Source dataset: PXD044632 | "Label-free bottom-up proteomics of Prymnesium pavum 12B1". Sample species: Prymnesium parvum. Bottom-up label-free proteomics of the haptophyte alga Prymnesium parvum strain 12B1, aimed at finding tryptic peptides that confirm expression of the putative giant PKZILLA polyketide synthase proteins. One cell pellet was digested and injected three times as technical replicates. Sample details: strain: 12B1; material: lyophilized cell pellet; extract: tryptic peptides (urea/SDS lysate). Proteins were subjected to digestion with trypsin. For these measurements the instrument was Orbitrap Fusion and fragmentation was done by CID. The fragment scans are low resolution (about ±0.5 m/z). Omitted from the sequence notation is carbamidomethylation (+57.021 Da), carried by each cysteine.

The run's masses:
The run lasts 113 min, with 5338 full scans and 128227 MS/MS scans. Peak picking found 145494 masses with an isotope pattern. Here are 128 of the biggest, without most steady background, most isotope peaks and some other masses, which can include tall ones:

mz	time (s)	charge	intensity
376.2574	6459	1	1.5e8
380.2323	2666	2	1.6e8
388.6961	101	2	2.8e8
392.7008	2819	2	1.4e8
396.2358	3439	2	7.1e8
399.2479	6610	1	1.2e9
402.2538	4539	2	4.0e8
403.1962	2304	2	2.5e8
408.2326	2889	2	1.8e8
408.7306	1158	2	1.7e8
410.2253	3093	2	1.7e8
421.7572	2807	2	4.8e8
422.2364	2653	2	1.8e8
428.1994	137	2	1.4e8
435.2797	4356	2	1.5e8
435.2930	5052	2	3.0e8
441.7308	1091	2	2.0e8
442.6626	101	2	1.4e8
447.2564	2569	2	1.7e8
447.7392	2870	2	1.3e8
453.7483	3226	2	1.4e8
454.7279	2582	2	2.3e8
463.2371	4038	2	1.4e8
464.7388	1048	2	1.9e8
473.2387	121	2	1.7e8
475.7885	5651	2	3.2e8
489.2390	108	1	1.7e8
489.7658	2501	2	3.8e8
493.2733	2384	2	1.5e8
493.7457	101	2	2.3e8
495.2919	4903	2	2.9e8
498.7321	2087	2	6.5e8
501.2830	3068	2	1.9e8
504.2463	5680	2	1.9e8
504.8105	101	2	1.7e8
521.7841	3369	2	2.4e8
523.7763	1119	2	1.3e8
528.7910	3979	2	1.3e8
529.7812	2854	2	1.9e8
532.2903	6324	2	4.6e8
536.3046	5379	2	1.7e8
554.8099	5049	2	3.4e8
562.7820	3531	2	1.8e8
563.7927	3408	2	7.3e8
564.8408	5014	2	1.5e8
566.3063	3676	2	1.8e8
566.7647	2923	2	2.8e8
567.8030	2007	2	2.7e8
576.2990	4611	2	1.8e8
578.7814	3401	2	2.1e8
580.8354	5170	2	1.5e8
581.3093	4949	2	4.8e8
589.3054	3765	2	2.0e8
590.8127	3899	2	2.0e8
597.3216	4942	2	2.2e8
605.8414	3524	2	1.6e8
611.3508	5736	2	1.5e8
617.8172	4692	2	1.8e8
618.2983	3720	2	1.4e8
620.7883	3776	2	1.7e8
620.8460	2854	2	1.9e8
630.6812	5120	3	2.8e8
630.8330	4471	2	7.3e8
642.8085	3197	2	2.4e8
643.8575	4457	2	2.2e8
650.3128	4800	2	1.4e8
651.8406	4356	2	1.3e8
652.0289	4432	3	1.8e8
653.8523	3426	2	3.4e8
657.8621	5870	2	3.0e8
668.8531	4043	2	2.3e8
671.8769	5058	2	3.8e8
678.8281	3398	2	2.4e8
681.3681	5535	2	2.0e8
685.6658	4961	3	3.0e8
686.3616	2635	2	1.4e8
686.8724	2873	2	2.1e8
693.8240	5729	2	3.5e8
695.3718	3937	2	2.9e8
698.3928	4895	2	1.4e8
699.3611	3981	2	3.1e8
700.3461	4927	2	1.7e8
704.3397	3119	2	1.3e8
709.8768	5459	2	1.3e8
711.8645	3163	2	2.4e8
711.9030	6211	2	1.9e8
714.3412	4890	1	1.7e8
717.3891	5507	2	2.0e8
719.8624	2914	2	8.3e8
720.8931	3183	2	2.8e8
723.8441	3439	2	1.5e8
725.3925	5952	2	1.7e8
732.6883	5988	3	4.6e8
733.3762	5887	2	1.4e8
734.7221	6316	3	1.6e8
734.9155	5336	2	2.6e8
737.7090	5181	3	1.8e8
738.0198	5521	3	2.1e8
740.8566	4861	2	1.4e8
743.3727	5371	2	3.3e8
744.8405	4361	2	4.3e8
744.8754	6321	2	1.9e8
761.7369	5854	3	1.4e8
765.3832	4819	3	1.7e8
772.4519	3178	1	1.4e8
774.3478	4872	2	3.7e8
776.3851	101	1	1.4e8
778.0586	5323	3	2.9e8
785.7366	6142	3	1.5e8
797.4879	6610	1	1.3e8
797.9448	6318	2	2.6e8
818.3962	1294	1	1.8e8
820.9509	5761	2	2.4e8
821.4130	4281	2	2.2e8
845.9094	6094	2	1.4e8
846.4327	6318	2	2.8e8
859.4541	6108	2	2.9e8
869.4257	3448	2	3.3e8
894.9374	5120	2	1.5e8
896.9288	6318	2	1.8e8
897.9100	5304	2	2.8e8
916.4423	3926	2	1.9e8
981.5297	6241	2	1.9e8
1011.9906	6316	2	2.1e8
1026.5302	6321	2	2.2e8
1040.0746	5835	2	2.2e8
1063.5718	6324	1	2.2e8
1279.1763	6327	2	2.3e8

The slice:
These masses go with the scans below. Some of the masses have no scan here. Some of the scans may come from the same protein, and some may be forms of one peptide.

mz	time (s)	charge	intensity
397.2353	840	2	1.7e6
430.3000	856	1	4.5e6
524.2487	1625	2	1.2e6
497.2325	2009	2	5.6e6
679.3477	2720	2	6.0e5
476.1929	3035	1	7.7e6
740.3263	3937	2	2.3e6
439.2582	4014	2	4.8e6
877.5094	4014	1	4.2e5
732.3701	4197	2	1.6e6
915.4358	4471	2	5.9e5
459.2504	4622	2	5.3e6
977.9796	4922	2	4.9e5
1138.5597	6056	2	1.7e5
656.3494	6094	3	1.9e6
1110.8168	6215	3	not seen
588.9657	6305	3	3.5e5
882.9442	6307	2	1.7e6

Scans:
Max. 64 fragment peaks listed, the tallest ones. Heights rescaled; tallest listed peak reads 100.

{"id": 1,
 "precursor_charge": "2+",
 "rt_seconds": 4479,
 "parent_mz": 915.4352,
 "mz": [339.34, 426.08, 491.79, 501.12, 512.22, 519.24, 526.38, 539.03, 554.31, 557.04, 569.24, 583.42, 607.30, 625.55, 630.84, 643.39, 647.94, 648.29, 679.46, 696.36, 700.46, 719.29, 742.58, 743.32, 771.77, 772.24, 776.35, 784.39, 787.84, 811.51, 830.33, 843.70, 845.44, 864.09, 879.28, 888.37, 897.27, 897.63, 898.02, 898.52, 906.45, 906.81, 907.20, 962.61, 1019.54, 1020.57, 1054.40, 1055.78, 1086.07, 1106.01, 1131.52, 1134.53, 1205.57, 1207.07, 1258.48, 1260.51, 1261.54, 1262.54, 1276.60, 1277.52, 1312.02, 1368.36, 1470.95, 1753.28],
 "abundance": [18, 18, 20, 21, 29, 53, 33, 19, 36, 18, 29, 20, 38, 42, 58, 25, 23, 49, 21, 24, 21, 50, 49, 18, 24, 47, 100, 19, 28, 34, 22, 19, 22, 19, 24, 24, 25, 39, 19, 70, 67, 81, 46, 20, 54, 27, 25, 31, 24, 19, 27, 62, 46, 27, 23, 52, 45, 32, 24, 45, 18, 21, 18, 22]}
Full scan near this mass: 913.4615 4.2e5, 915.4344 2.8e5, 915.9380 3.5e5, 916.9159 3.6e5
Peptide matches:
  AALAAGVAADGGEGAEGWTR	99%
Fragment matches:
| m/z | ion |
|---|---|
| 519.24 | y4 |
| 648.29 | y5 |
| 719.29 | y6 |
| 776.35 | y7 |
| 962.61 | y9 |
| 1019.54 | y10 |
| 1134.53 | y11 |
| 1205.57 | y12 |
| 1276.60 | y13 |
| 787.84 | y17 2+ |
| 554.31 | b7 |
| 625.55 | b8 |
| 696.36 | b9 |
| 811.51 | b10 |
| 1054.40 | b13 |
| 888.37 | y8-NH3 |
| 1258.48 | y13-H2O |
| 743.32 | y16-H2O 2+ |
| 607.30 | b8-H2O |
| 526.38 | a7 |
| 679.46 | y14-H2O 2+ or b9-NH3 |
| 906.81 | precursor-H2O 2+ |
| 1020.57 | y10 isotope |

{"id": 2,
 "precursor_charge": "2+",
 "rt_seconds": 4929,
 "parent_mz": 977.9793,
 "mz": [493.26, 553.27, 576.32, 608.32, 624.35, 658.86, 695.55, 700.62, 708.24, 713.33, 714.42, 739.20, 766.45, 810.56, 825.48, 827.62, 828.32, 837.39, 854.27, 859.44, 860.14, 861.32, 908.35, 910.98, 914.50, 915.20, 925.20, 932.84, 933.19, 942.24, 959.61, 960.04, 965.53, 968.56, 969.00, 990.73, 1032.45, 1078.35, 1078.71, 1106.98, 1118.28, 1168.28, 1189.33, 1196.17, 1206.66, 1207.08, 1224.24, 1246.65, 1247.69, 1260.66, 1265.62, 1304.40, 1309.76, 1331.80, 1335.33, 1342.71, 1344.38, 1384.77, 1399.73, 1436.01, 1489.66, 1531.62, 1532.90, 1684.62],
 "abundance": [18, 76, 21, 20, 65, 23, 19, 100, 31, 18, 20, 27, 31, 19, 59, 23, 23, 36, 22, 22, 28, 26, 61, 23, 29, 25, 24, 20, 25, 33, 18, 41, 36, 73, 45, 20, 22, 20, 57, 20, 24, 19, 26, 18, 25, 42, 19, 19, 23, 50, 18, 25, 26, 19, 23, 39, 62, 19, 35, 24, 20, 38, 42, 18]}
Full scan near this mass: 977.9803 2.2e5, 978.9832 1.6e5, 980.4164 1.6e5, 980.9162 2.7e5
Peptide matches:
  EQYVTQQLQAAAASQYR	99%
Fragment matches:
| m/z | ion |
|---|---|
| 553.27 | y4 |
| 624.35 | y5 |
| 766.45 | y7 |
| 837.39 | y8 |
| 965.53 | y9 |
| 1078.71 | y10 |
| 1206.66 | y11 |
| 1260.66 | b11 |
| 1331.80 | b12 |
| 1489.66 | b14 |
| 859.44 | b7-H2O |
| 1384.77 | b13-H2O |
| 968.56 | precursor-H2O 2+ |

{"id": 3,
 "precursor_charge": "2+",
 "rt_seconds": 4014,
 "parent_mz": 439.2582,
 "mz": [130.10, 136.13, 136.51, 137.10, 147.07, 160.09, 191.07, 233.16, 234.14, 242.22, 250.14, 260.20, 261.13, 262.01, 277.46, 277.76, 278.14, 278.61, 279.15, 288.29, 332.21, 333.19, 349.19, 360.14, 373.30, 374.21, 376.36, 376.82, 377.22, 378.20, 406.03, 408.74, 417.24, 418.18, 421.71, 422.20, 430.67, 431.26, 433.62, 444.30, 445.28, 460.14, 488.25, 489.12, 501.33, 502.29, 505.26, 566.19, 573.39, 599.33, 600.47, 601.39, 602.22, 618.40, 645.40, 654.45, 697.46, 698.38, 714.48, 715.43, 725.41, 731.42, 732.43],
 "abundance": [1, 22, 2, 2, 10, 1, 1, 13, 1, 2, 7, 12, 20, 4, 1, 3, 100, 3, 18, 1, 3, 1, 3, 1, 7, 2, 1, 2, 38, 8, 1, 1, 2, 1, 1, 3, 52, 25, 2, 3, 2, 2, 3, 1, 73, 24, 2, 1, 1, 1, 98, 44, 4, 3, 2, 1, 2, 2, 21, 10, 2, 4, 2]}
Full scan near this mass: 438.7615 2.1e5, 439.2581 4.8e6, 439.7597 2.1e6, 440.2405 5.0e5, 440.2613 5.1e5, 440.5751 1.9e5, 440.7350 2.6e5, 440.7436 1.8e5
Peptide matches:
  YNVGAILK	99%
Fragment matches:
| m/z | ion |
|---|---|
| 147.07 | y1 |
| 260.20 | y2 |
| 373.30 | y3 |
| 444.30 | y4 |
| 501.33 | y5 |
| 600.47 | y6 |
| 714.48 | y7 |
| 278.14 | b2 |
| 377.22 | b3 |
| 505.26 | b5 |
| 618.40 | b6 |
| 731.42 | b7 |
| 261.13 | b2-NH3 |
| 417.24 | b4-NH3 |
| 488.25 | b5-NH3 |
| 250.14 | a2 |
| 349.19 | a3 |
| 430.67 | precursor-H2O 2+ |
| 374.21 | y3 isotope |
| 378.20 | b3 isotope |
| 502.29 | y5 isotope |
| 601.39 | y6 isotope |
| 715.43 | y7 isotope |
| 732.43 | b7 isotope |

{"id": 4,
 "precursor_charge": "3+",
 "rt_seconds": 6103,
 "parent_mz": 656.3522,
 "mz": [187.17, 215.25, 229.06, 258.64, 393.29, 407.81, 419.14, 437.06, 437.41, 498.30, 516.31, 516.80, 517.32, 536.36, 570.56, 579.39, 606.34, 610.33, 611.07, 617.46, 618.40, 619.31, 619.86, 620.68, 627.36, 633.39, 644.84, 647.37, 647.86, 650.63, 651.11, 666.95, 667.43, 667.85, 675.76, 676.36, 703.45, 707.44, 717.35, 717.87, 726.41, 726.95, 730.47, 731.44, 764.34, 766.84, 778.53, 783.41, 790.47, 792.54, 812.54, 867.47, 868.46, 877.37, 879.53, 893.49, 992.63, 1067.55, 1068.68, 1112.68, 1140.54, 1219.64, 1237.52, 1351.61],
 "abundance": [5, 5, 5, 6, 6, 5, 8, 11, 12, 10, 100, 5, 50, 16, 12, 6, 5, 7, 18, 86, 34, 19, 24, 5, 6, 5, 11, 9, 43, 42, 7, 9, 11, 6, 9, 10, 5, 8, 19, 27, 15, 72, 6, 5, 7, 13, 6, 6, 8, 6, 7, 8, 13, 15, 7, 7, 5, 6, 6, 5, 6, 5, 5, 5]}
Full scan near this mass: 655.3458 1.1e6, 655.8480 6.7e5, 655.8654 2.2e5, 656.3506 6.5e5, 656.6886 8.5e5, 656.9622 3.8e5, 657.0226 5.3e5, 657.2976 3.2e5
Peptide matches:
  TLVAIGTHDLDTLTPPFR	90%
Fragment matches:
| m/z | ion |
|---|---|
| 419.14 | y3 |
| 516.31 | y4 |
| 258.64 | y4 2+ |
| 617.46 | y5 |
| 730.47 | y6 |
| 877.37 | y16 2+ |
| 215.25 | b2 |
| 498.30 | b5 |
| 1237.52 | b12 |
| 676.36 | b13 2+ |
| 647.37 | y11-H2O 2+ |
| 1219.64 | b12-H2O |
| 610.33 | b12-H2O 2+ |
| 666.95 | b13-H2O 2+ |
| 717.35 | b14-H2O 2+ |
| 187.17 | a2 |
| 726.41 | b14 2+ or y13-H2O 2+ |
| 650.63 | precursor-H2O 3+ |
| 618.40 | y5 isotope |

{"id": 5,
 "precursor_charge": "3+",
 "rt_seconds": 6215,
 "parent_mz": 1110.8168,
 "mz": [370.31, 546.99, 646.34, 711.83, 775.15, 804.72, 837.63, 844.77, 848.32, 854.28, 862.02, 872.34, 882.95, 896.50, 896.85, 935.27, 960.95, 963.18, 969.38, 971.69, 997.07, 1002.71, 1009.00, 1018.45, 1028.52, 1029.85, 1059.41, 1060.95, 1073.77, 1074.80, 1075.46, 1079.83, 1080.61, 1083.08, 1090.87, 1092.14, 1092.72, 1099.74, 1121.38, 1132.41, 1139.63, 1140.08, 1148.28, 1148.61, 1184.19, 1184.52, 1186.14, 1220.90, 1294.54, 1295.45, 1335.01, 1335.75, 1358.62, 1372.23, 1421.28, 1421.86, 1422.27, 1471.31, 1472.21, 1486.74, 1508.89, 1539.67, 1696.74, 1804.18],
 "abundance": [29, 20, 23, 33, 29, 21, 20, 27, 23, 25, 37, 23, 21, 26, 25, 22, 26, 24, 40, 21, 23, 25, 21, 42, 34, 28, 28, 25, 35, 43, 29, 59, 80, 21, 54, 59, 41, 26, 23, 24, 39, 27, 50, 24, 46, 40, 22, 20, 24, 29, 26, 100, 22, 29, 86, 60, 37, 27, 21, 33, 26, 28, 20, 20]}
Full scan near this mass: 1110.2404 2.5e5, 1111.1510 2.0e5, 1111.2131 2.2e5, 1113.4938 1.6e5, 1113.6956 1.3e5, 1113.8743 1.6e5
Peptide matches: none found

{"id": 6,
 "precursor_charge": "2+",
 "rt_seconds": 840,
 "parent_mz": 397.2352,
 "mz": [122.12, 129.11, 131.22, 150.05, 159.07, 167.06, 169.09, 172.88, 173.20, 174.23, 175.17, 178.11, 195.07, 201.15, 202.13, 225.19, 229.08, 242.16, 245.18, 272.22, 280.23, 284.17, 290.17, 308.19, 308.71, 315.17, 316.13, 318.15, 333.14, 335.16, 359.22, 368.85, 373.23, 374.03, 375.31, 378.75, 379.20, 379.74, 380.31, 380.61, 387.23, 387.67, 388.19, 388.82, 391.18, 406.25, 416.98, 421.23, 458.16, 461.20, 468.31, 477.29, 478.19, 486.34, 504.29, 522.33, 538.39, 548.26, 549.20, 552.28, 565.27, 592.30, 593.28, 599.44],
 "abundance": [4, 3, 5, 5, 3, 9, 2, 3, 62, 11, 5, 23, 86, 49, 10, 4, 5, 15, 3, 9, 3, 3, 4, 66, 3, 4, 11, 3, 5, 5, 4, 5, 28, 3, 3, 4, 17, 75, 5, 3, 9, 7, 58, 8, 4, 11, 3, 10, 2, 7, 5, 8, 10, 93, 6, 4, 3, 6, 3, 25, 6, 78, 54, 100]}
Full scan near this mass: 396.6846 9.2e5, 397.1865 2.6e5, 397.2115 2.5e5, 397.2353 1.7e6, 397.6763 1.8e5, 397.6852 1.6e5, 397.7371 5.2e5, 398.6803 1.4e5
Peptide matches:
  GHILTPR	99%
Fragment matches:
| m/z | ion |
|---|---|
| 175.17 | y1 |
| 272.22 | y2 |
| 373.23 | y3 |
| 486.34 | y4 |
| 599.44 | y5 |
| 195.07 | b2 |
| 308.19 | b3 |
| 421.23 | b4 |
| 522.33 | b5 |
| 468.31 | y4-H2O |
| 178.11 | b2-NH3 |
| 290.17 | b3-H2O |
| 504.29 | b5-H2O |
| 167.06 | a2 |
| 280.23 | a3 |
| 388.19 | precursor-H2O 2+ |

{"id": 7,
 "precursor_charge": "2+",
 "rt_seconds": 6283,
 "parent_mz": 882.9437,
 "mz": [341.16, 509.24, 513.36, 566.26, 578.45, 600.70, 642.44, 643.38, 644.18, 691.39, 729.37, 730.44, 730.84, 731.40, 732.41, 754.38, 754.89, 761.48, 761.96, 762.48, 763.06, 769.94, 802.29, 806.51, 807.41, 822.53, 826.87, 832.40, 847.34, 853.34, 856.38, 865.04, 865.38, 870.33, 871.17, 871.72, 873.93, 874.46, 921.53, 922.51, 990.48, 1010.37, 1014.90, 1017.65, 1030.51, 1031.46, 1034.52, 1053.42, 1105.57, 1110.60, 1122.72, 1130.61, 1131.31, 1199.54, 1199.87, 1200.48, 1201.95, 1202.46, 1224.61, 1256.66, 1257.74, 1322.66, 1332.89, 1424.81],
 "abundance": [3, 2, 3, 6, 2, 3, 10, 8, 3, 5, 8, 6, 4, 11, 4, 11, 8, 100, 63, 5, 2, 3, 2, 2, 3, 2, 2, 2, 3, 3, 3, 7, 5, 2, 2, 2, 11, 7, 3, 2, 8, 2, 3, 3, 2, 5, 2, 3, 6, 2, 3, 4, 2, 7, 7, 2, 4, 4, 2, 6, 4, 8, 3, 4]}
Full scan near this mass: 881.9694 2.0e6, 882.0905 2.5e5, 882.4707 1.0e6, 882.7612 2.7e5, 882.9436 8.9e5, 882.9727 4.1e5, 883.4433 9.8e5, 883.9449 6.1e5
Peptide matches:
  NEPPAGPPEEIQALFR	90%
Fragment matches:
| m/z | ion |
|---|---|
| 1199.54 | y10 |
| 1256.66 | y11 |
| 1424.81 | y13 |
| 761.48 | y14 2+ |
| 341.16 | b3 |
| 509.24 | b5 |
| 566.26 | b6 |
| 729.37 | y6-H2O |
| 990.48 | a10 |
| 873.93 | precursor-H2O 2+ |
| 1257.74 | y11 isotope |

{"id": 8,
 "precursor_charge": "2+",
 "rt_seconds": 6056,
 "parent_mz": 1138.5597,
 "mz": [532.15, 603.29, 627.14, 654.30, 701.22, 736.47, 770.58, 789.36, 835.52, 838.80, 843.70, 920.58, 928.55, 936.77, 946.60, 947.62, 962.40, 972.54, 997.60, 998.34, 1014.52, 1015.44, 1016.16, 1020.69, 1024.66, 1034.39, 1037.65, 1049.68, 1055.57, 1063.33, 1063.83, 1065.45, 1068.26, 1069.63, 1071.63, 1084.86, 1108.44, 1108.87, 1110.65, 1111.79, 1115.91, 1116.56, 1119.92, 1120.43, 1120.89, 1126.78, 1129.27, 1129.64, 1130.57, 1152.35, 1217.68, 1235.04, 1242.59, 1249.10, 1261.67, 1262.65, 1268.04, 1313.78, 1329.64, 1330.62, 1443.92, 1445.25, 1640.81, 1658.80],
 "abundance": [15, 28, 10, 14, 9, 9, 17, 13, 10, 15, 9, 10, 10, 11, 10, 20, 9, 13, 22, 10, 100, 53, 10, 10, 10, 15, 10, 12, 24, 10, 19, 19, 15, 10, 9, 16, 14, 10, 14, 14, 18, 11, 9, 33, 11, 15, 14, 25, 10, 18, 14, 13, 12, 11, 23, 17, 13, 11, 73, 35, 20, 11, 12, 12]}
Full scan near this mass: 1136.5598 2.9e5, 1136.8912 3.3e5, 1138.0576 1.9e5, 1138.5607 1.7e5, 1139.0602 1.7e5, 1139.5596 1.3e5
Peptide matches:
  LFEVQDTISLDPQADVGASNR at M+1	90%
Fragment matches:
| m/z | ion |
|---|---|
| 603.29 | y6 |
| 789.36 | y8 |
| 1014.52 | y10 |
| 1242.59 | y12 |
| 1329.64 | y13 |
| 1658.80 | y16 |
| 946.60 | b8 |
| 1261.67 | b11 |
| 1640.81 | y16-H2O |
| 928.55 | b8-H2O |
| 1129.27 | precursor-H2O 2+ |
| 1015.44 | y10 isotope |
| 1262.65 | b11 isotope |
| 1330.62 | y13 isotope |

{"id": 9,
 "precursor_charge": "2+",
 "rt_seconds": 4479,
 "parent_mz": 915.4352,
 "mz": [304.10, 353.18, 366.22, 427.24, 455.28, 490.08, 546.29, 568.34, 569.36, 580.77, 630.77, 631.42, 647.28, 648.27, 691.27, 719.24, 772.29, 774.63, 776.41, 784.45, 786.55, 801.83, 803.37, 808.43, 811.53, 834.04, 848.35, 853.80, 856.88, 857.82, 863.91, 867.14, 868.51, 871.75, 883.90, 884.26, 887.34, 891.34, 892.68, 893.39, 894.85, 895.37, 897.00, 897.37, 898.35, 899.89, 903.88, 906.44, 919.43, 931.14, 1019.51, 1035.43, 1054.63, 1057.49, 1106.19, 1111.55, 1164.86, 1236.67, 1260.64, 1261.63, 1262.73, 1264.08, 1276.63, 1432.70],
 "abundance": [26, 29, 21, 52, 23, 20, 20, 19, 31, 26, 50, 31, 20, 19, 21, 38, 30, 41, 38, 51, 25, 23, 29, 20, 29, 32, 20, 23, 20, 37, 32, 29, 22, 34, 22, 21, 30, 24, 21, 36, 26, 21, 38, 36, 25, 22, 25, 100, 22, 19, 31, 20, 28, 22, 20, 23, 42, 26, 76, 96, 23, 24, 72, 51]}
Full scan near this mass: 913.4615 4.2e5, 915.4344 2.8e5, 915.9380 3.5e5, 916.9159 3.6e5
Same precursor as scan 1 and at about the same time. The peaks in common include that scan's b10, b13, y6, y7, y10 and y13.
Peptide matches:
  AALAAGVAADGGEGAEGWTR	90%
Fragment matches:
| m/z | ion |
|---|---|
| 719.24 | y6 |
| 776.41 | y7 |
| 1019.51 | y10 |
| 1276.63 | y13 |
| 1432.70 | y15 |
| 455.28 | b6 |
| 811.53 | b10 |
| 868.51 | b11 |
| 1054.63 | b13 |
| 1111.55 | b14 |
| 906.44 | precursor-H2O 2+ |

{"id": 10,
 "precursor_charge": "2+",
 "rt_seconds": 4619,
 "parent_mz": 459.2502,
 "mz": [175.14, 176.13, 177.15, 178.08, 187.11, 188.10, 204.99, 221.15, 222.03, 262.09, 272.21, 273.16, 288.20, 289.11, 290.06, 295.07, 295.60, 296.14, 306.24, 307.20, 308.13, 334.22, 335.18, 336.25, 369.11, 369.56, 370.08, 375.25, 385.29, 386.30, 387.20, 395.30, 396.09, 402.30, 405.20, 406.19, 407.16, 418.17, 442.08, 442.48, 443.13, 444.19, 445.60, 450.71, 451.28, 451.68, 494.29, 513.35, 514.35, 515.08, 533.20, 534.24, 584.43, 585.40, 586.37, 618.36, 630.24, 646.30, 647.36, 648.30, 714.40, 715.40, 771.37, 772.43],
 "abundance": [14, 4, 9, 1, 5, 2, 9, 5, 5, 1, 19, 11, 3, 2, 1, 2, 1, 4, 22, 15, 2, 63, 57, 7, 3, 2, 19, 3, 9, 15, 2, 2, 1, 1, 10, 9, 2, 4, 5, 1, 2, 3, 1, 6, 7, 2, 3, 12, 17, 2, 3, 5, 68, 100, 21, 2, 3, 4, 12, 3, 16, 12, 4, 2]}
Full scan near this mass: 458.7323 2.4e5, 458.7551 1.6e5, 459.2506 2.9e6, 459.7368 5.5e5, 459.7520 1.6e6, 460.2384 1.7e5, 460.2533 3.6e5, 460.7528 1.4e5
Peptide matches:
  FWAQIPR	98%
Fragment matches:
| m/z | ion |
|---|---|
| 175.14 | y1 |
| 272.21 | y2 |
| 385.29 | y3 |
| 513.35 | y4 |
| 584.43 | y5 |
| 334.22 | b2 |
| 405.20 | b3 |
| 533.20 | b4 |
| 646.30 | b5 |
| 306.24 | a2 |

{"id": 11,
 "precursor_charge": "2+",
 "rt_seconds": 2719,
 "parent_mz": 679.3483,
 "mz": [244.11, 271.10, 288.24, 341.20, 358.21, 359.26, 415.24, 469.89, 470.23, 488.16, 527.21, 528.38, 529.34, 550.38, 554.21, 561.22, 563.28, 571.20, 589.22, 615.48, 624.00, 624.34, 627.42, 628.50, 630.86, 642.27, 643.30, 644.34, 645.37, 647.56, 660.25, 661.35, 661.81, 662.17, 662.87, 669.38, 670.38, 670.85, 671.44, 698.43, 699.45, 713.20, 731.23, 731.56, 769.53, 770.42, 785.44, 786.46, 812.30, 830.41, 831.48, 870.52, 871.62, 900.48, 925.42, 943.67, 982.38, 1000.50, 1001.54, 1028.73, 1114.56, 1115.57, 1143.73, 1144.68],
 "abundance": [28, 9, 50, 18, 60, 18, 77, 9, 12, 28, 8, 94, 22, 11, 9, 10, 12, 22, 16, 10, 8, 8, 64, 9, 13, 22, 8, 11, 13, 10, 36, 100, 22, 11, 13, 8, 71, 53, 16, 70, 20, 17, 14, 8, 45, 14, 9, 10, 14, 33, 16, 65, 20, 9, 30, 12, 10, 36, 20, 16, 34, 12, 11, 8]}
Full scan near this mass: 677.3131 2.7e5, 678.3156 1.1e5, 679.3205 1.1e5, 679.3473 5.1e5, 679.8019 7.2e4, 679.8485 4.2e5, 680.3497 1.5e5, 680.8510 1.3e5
Peptide matches:
  VDDGTTAAVIGNPK	99%
Fragment matches:
| m/z | ion |
|---|---|
| 244.11 | y2 |
| 358.21 | y3 |
| 415.24 | y4 |
| 528.38 | y5 |
| 627.42 | y6 |
| 698.43 | y7 |
| 769.53 | y8 |
| 870.52 | y9 |
| 1028.73 | y11 |
| 1143.73 | y12 |
| 488.16 | b5 |
| 589.22 | b6 |
| 660.25 | b7 |
| 731.23 | b8 |
| 830.41 | b9 |
| 1000.50 | b11 |
| 1114.56 | b12 |
| 341.20 | y3-NH3 |
| 470.23 | b5-H2O |
| 571.20 | b6-H2O |
| 642.27 | b7-H2O |
| 812.30 | b9-H2O |
| 561.22 | a6 |
| 670.38 | precursor-H2O 2+ |
| 359.26 | y3 isotope |
| 529.34 | y5 isotope |
| 628.50 | y6 isotope |
| 643.30 | b7-H2O isotope |
| 699.45 | y7 isotope |
| 770.42 | y8 isotope |
| 831.48 | b9 isotope |
| 871.62 | y9 isotope |
| 1001.54 | b11 isotope |
| 1115.57 | b12 isotope |
| 1144.68 | y12 isotope |

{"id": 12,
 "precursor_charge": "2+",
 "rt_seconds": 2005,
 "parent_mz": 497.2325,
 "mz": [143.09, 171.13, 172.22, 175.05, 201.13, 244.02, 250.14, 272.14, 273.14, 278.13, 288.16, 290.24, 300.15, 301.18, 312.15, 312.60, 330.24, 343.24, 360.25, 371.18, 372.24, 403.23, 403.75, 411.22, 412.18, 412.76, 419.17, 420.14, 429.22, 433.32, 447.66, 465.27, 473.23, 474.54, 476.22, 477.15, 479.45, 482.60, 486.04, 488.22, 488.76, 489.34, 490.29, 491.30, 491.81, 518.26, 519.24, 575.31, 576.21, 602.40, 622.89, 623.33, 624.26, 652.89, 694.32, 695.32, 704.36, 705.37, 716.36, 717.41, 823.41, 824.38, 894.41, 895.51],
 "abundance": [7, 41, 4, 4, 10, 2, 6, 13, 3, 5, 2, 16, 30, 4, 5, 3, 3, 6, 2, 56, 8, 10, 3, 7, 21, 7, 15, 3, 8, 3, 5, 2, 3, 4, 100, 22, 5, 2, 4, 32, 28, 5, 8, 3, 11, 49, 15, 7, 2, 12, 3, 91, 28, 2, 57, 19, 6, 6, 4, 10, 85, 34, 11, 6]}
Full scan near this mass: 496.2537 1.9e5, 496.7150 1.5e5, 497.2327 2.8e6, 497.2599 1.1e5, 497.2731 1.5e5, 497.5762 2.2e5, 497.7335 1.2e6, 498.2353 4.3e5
Peptide matches:
  VAEAFGEDR	99%
Fragment matches:
| m/z | ion |
|---|---|
| 175.05 | y1 |
| 290.24 | y2 |
| 419.17 | y3 |
| 476.22 | y4 |
| 623.33 | y5 |
| 312.15 | y5 2+ |
| 694.32 | y6 |
| 823.41 | y7 |
| 412.18 | y7 2+ |
| 894.41 | y8 |
| 447.66 | y8 2+ |
| 171.13 | b2 |
| 300.15 | b3 |
| 371.18 | b4 |
| 518.26 | b5 |
| 575.31 | b6 |
| 704.36 | b7 |
| 403.23 | y7-H2O 2+ |
| 143.09 | a2 |
| 343.24 | a4 |
| 490.29 | a5 |
| 272.14 | a3 or y2-H2O |
| 488.22 | precursor-H2O 2+ |
| 372.24 | b4 isotope |
| 420.14 | y3 isotope |
| 477.15 | y4 isotope |
| 519.24 | b5 isotope |
| 576.21 | b6 isotope |
| 624.26 | y5 isotope |
| 695.32 | y6 isotope |
| 824.38 | y7 isotope |
| 895.51 | y8 isotope |

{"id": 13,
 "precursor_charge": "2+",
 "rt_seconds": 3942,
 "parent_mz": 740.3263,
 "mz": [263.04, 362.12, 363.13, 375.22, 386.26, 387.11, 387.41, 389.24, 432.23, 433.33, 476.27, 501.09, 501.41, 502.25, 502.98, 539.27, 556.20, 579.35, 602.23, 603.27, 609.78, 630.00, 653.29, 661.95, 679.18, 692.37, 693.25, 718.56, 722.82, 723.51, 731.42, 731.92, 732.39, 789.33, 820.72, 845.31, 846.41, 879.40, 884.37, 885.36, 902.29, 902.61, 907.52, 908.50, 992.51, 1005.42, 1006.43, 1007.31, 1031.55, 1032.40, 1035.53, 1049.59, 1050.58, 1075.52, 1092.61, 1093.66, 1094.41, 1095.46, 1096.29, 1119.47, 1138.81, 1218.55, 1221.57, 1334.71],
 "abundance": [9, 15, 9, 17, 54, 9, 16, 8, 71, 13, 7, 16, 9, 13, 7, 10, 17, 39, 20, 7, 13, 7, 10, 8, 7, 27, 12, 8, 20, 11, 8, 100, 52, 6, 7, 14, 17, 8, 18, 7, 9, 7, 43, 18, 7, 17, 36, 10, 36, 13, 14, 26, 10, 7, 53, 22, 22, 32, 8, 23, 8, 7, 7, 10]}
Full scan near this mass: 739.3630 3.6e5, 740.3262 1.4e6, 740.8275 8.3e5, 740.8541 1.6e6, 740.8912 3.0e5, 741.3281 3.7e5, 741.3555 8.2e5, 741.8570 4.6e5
Peptide matches:
  FDVLCDQTDPNR	99%
Fragment matches:
| m/z | ion |
|---|---|
| 386.26 | y3 |
| 501.09 | y4 |
| 602.23 | y5 |
| 845.31 | y7 |
| 1005.42 | y8 |
| 263.04 | b2 |
| 362.12 | b3 |
| 1094.41 | b9 |
| 731.42 | precursor-H2O 2+ |
| 387.11 | y3 isotope |
| 603.27 | y5 isotope |

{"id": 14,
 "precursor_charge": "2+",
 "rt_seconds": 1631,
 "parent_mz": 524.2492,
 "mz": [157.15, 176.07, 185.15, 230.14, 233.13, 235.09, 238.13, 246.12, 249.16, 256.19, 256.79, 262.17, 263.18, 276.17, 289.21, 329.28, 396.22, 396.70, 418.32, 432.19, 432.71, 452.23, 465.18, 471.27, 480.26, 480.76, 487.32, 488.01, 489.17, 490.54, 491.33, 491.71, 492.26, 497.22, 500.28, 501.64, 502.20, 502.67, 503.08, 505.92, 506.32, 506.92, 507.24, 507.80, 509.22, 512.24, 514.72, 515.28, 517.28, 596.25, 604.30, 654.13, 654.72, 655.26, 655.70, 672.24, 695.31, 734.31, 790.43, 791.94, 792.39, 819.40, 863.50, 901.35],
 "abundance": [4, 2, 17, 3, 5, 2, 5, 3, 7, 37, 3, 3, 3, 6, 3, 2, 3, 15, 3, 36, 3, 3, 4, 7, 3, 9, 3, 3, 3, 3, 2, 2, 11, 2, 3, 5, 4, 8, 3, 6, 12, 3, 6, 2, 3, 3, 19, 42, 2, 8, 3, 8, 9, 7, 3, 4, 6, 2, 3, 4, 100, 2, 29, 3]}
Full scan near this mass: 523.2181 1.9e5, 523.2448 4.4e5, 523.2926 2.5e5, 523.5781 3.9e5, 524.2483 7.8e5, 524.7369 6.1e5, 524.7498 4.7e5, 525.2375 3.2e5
Peptide matches:
  SPAPVMCTGK	99%
Fragment matches:
| m/z | ion |
|---|---|
| 465.18 | y4 |
| 596.25 | y5 |
| 695.31 | y6 |
| 792.39 | y7 |
| 396.70 | y7 2+ |
| 863.50 | y8 |
| 432.19 | y8 2+ |
| 480.76 | y9 2+ |
| 185.15 | b2 |
| 256.19 | b3 |
| 452.23 | b5 |
| 901.35 | b9 |
| 238.13 | b3-H2O |
| 157.15 | a2 |
| 515.28 | precursor-H2O 2+ |

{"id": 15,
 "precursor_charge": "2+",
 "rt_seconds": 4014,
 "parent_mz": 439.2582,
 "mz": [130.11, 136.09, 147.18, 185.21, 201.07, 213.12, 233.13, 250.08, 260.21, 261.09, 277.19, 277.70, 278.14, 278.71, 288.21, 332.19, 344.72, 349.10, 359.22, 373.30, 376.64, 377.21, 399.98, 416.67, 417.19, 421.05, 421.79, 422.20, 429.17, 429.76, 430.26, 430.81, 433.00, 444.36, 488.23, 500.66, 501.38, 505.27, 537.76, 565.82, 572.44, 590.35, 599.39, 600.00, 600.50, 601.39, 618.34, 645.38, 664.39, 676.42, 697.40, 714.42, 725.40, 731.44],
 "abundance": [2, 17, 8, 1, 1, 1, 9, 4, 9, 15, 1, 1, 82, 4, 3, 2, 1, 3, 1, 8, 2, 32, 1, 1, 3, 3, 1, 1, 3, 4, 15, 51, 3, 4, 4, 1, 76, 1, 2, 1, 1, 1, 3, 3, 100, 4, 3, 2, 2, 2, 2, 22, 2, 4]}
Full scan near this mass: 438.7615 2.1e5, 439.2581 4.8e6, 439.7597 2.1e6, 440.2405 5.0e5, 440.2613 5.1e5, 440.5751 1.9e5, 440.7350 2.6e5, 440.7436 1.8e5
The same precursor as scan 3 and at about the same time. The peaks in common include that scan's b6, b7, y1, y2, y3, y4, y5 and y6.
Peptide matches:
  YNVGAILK	99%
Fragment matches:
| m/z | ion |
|---|---|
| 147.18 | y1 |
| 260.21 | y2 |
| 373.30 | y3 |
| 444.36 | y4 |
| 501.38 | y5 |
| 600.50 | y6 |
| 278.14 | b2 |
| 377.21 | b3 |
| 618.34 | b6 |
| 731.44 | b7 |
| 697.40 | y7-NH3 |
| 261.09 | b2-NH3 |
| 417.19 | b4-NH3 |
| 488.23 | b5-NH3 |
| 250.08 | a2 |
| 714.42 | y7 or b7-NH3 |
| 430.26 | precursor-H2O 2+ |

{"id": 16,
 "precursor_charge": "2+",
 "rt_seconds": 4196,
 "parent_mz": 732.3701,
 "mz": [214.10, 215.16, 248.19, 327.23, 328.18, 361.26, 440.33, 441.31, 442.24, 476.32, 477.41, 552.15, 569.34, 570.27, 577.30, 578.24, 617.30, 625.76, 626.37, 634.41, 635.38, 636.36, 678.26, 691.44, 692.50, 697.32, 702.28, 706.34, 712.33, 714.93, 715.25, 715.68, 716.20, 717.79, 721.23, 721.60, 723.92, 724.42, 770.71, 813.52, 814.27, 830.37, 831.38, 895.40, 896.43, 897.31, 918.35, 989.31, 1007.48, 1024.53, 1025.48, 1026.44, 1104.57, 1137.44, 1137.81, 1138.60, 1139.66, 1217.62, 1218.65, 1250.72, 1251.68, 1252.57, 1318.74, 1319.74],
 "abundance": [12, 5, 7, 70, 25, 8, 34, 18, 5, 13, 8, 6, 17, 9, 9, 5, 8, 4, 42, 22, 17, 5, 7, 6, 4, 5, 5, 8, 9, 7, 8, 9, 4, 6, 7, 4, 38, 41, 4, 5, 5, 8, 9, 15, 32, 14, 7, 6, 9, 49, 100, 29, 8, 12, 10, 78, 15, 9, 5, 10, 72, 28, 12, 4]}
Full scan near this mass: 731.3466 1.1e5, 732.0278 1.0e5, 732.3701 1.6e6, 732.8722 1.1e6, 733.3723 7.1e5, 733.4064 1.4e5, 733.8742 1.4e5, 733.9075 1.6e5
Peptide matches:
  NVLIECTGTDLTK	99%
Fragment matches:
| m/z | ion |
|---|---|
| 248.19 | y2 |
| 361.26 | y3 |
| 476.32 | y4 |
| 577.30 | y5 |
| 634.41 | y6 |
| 895.40 | y8 |
| 1024.53 | y9 |
| 1137.44 | y10 |
| 1250.72 | y11 |
| 625.76 | y11 2+ |
| 214.10 | b2 |
| 327.23 | b3 |
| 440.33 | b4 |
| 569.34 | b5 |
| 830.37 | b7 |
| 617.30 | y6-NH3 |
| 1007.48 | y9-NH3 |
| 712.33 | b6-NH3 |
| 813.52 | b7-NH3 |

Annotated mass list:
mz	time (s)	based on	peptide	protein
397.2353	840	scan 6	GHILTPR	TIR domain-containing protein (A0AB34IFY8)
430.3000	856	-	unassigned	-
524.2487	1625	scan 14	SPAPVMCTGK	phenylalanine--tRNA ligase (A0AB34JKF9)
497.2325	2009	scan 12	VAEAFGEDR	J domain-containing protein (A0AB34JWD4)
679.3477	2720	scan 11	VDDGTTAAVIGNPK	phenylalanine--tRNA ligase (A0AB34JKF9)
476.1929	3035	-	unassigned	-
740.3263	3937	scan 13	FDVLCDQTDPNR	phenylalanine--tRNA ligase (A0AB34JKF9)
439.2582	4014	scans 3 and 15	YNVGAILK	TIR domain-containing protein (A0AB34IFY8)
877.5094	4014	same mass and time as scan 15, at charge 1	YNVGAILK	TIR domain-containing protein (A0AB34IFY8)
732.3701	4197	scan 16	NVLIECTGTDLTK	phenylalanine--tRNA ligase (A0AB34JKF9)
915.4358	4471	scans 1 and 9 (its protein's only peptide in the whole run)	AALAAGVAADGGEGAEGWTR	Major facilitator superfamily (MFS) profile domain-containing protein (A0AB34IF66) (rests on one peptide)
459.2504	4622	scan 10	FWAQIPR	TIR domain-containing protein (A0AB34IFY8)
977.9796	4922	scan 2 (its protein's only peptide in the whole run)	EQYVTQQLQAAAASQYR	Meiosis-specific nuclear structural protein 1 (A0AB34JVQ0) (rests on one peptide)
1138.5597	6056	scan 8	LFEVQDTISLDPQADVGASNR at M+1	phenylalanine--tRNA ligase (A0AB34JKF9)
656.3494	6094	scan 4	TLVAIGTHDLDTLTPPFR	phenylalanine--tRNA ligase (A0AB34JKF9)
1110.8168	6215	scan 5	unassigned	-
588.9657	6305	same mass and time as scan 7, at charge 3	NEPPAGPPEEIQALFR	J domain-containing protein (A0AB34JWD4)
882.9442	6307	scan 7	NEPPAGPPEEIQALFR	J domain-containing protein (A0AB34JWD4)

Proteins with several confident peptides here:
- Scans 3, 6, 10 and 15: 3 peptides of TIR domain-containing protein (AB1Y20_013574, A0AB34IFY8). These scans cover residues 96-103, 177-183 and 221-227 of its 249 residues.
- Scans 4, 8, 11, 13, 14 and 16: 6 peptides of phenylalanine--tRNA ligase (AB1Y20_021792, A0AB34JKF9). These scans cover residues 79-90, 117-134, 213-225, 354-363, 404-417 and 448-468 of its 562 residues.
- Scans 7 and 12: 2 peptides of J domain-containing protein (AB1Y20_019607, A0AB34JWD4). These scans cover residues 60-75 and 131-139 of its 280 residues.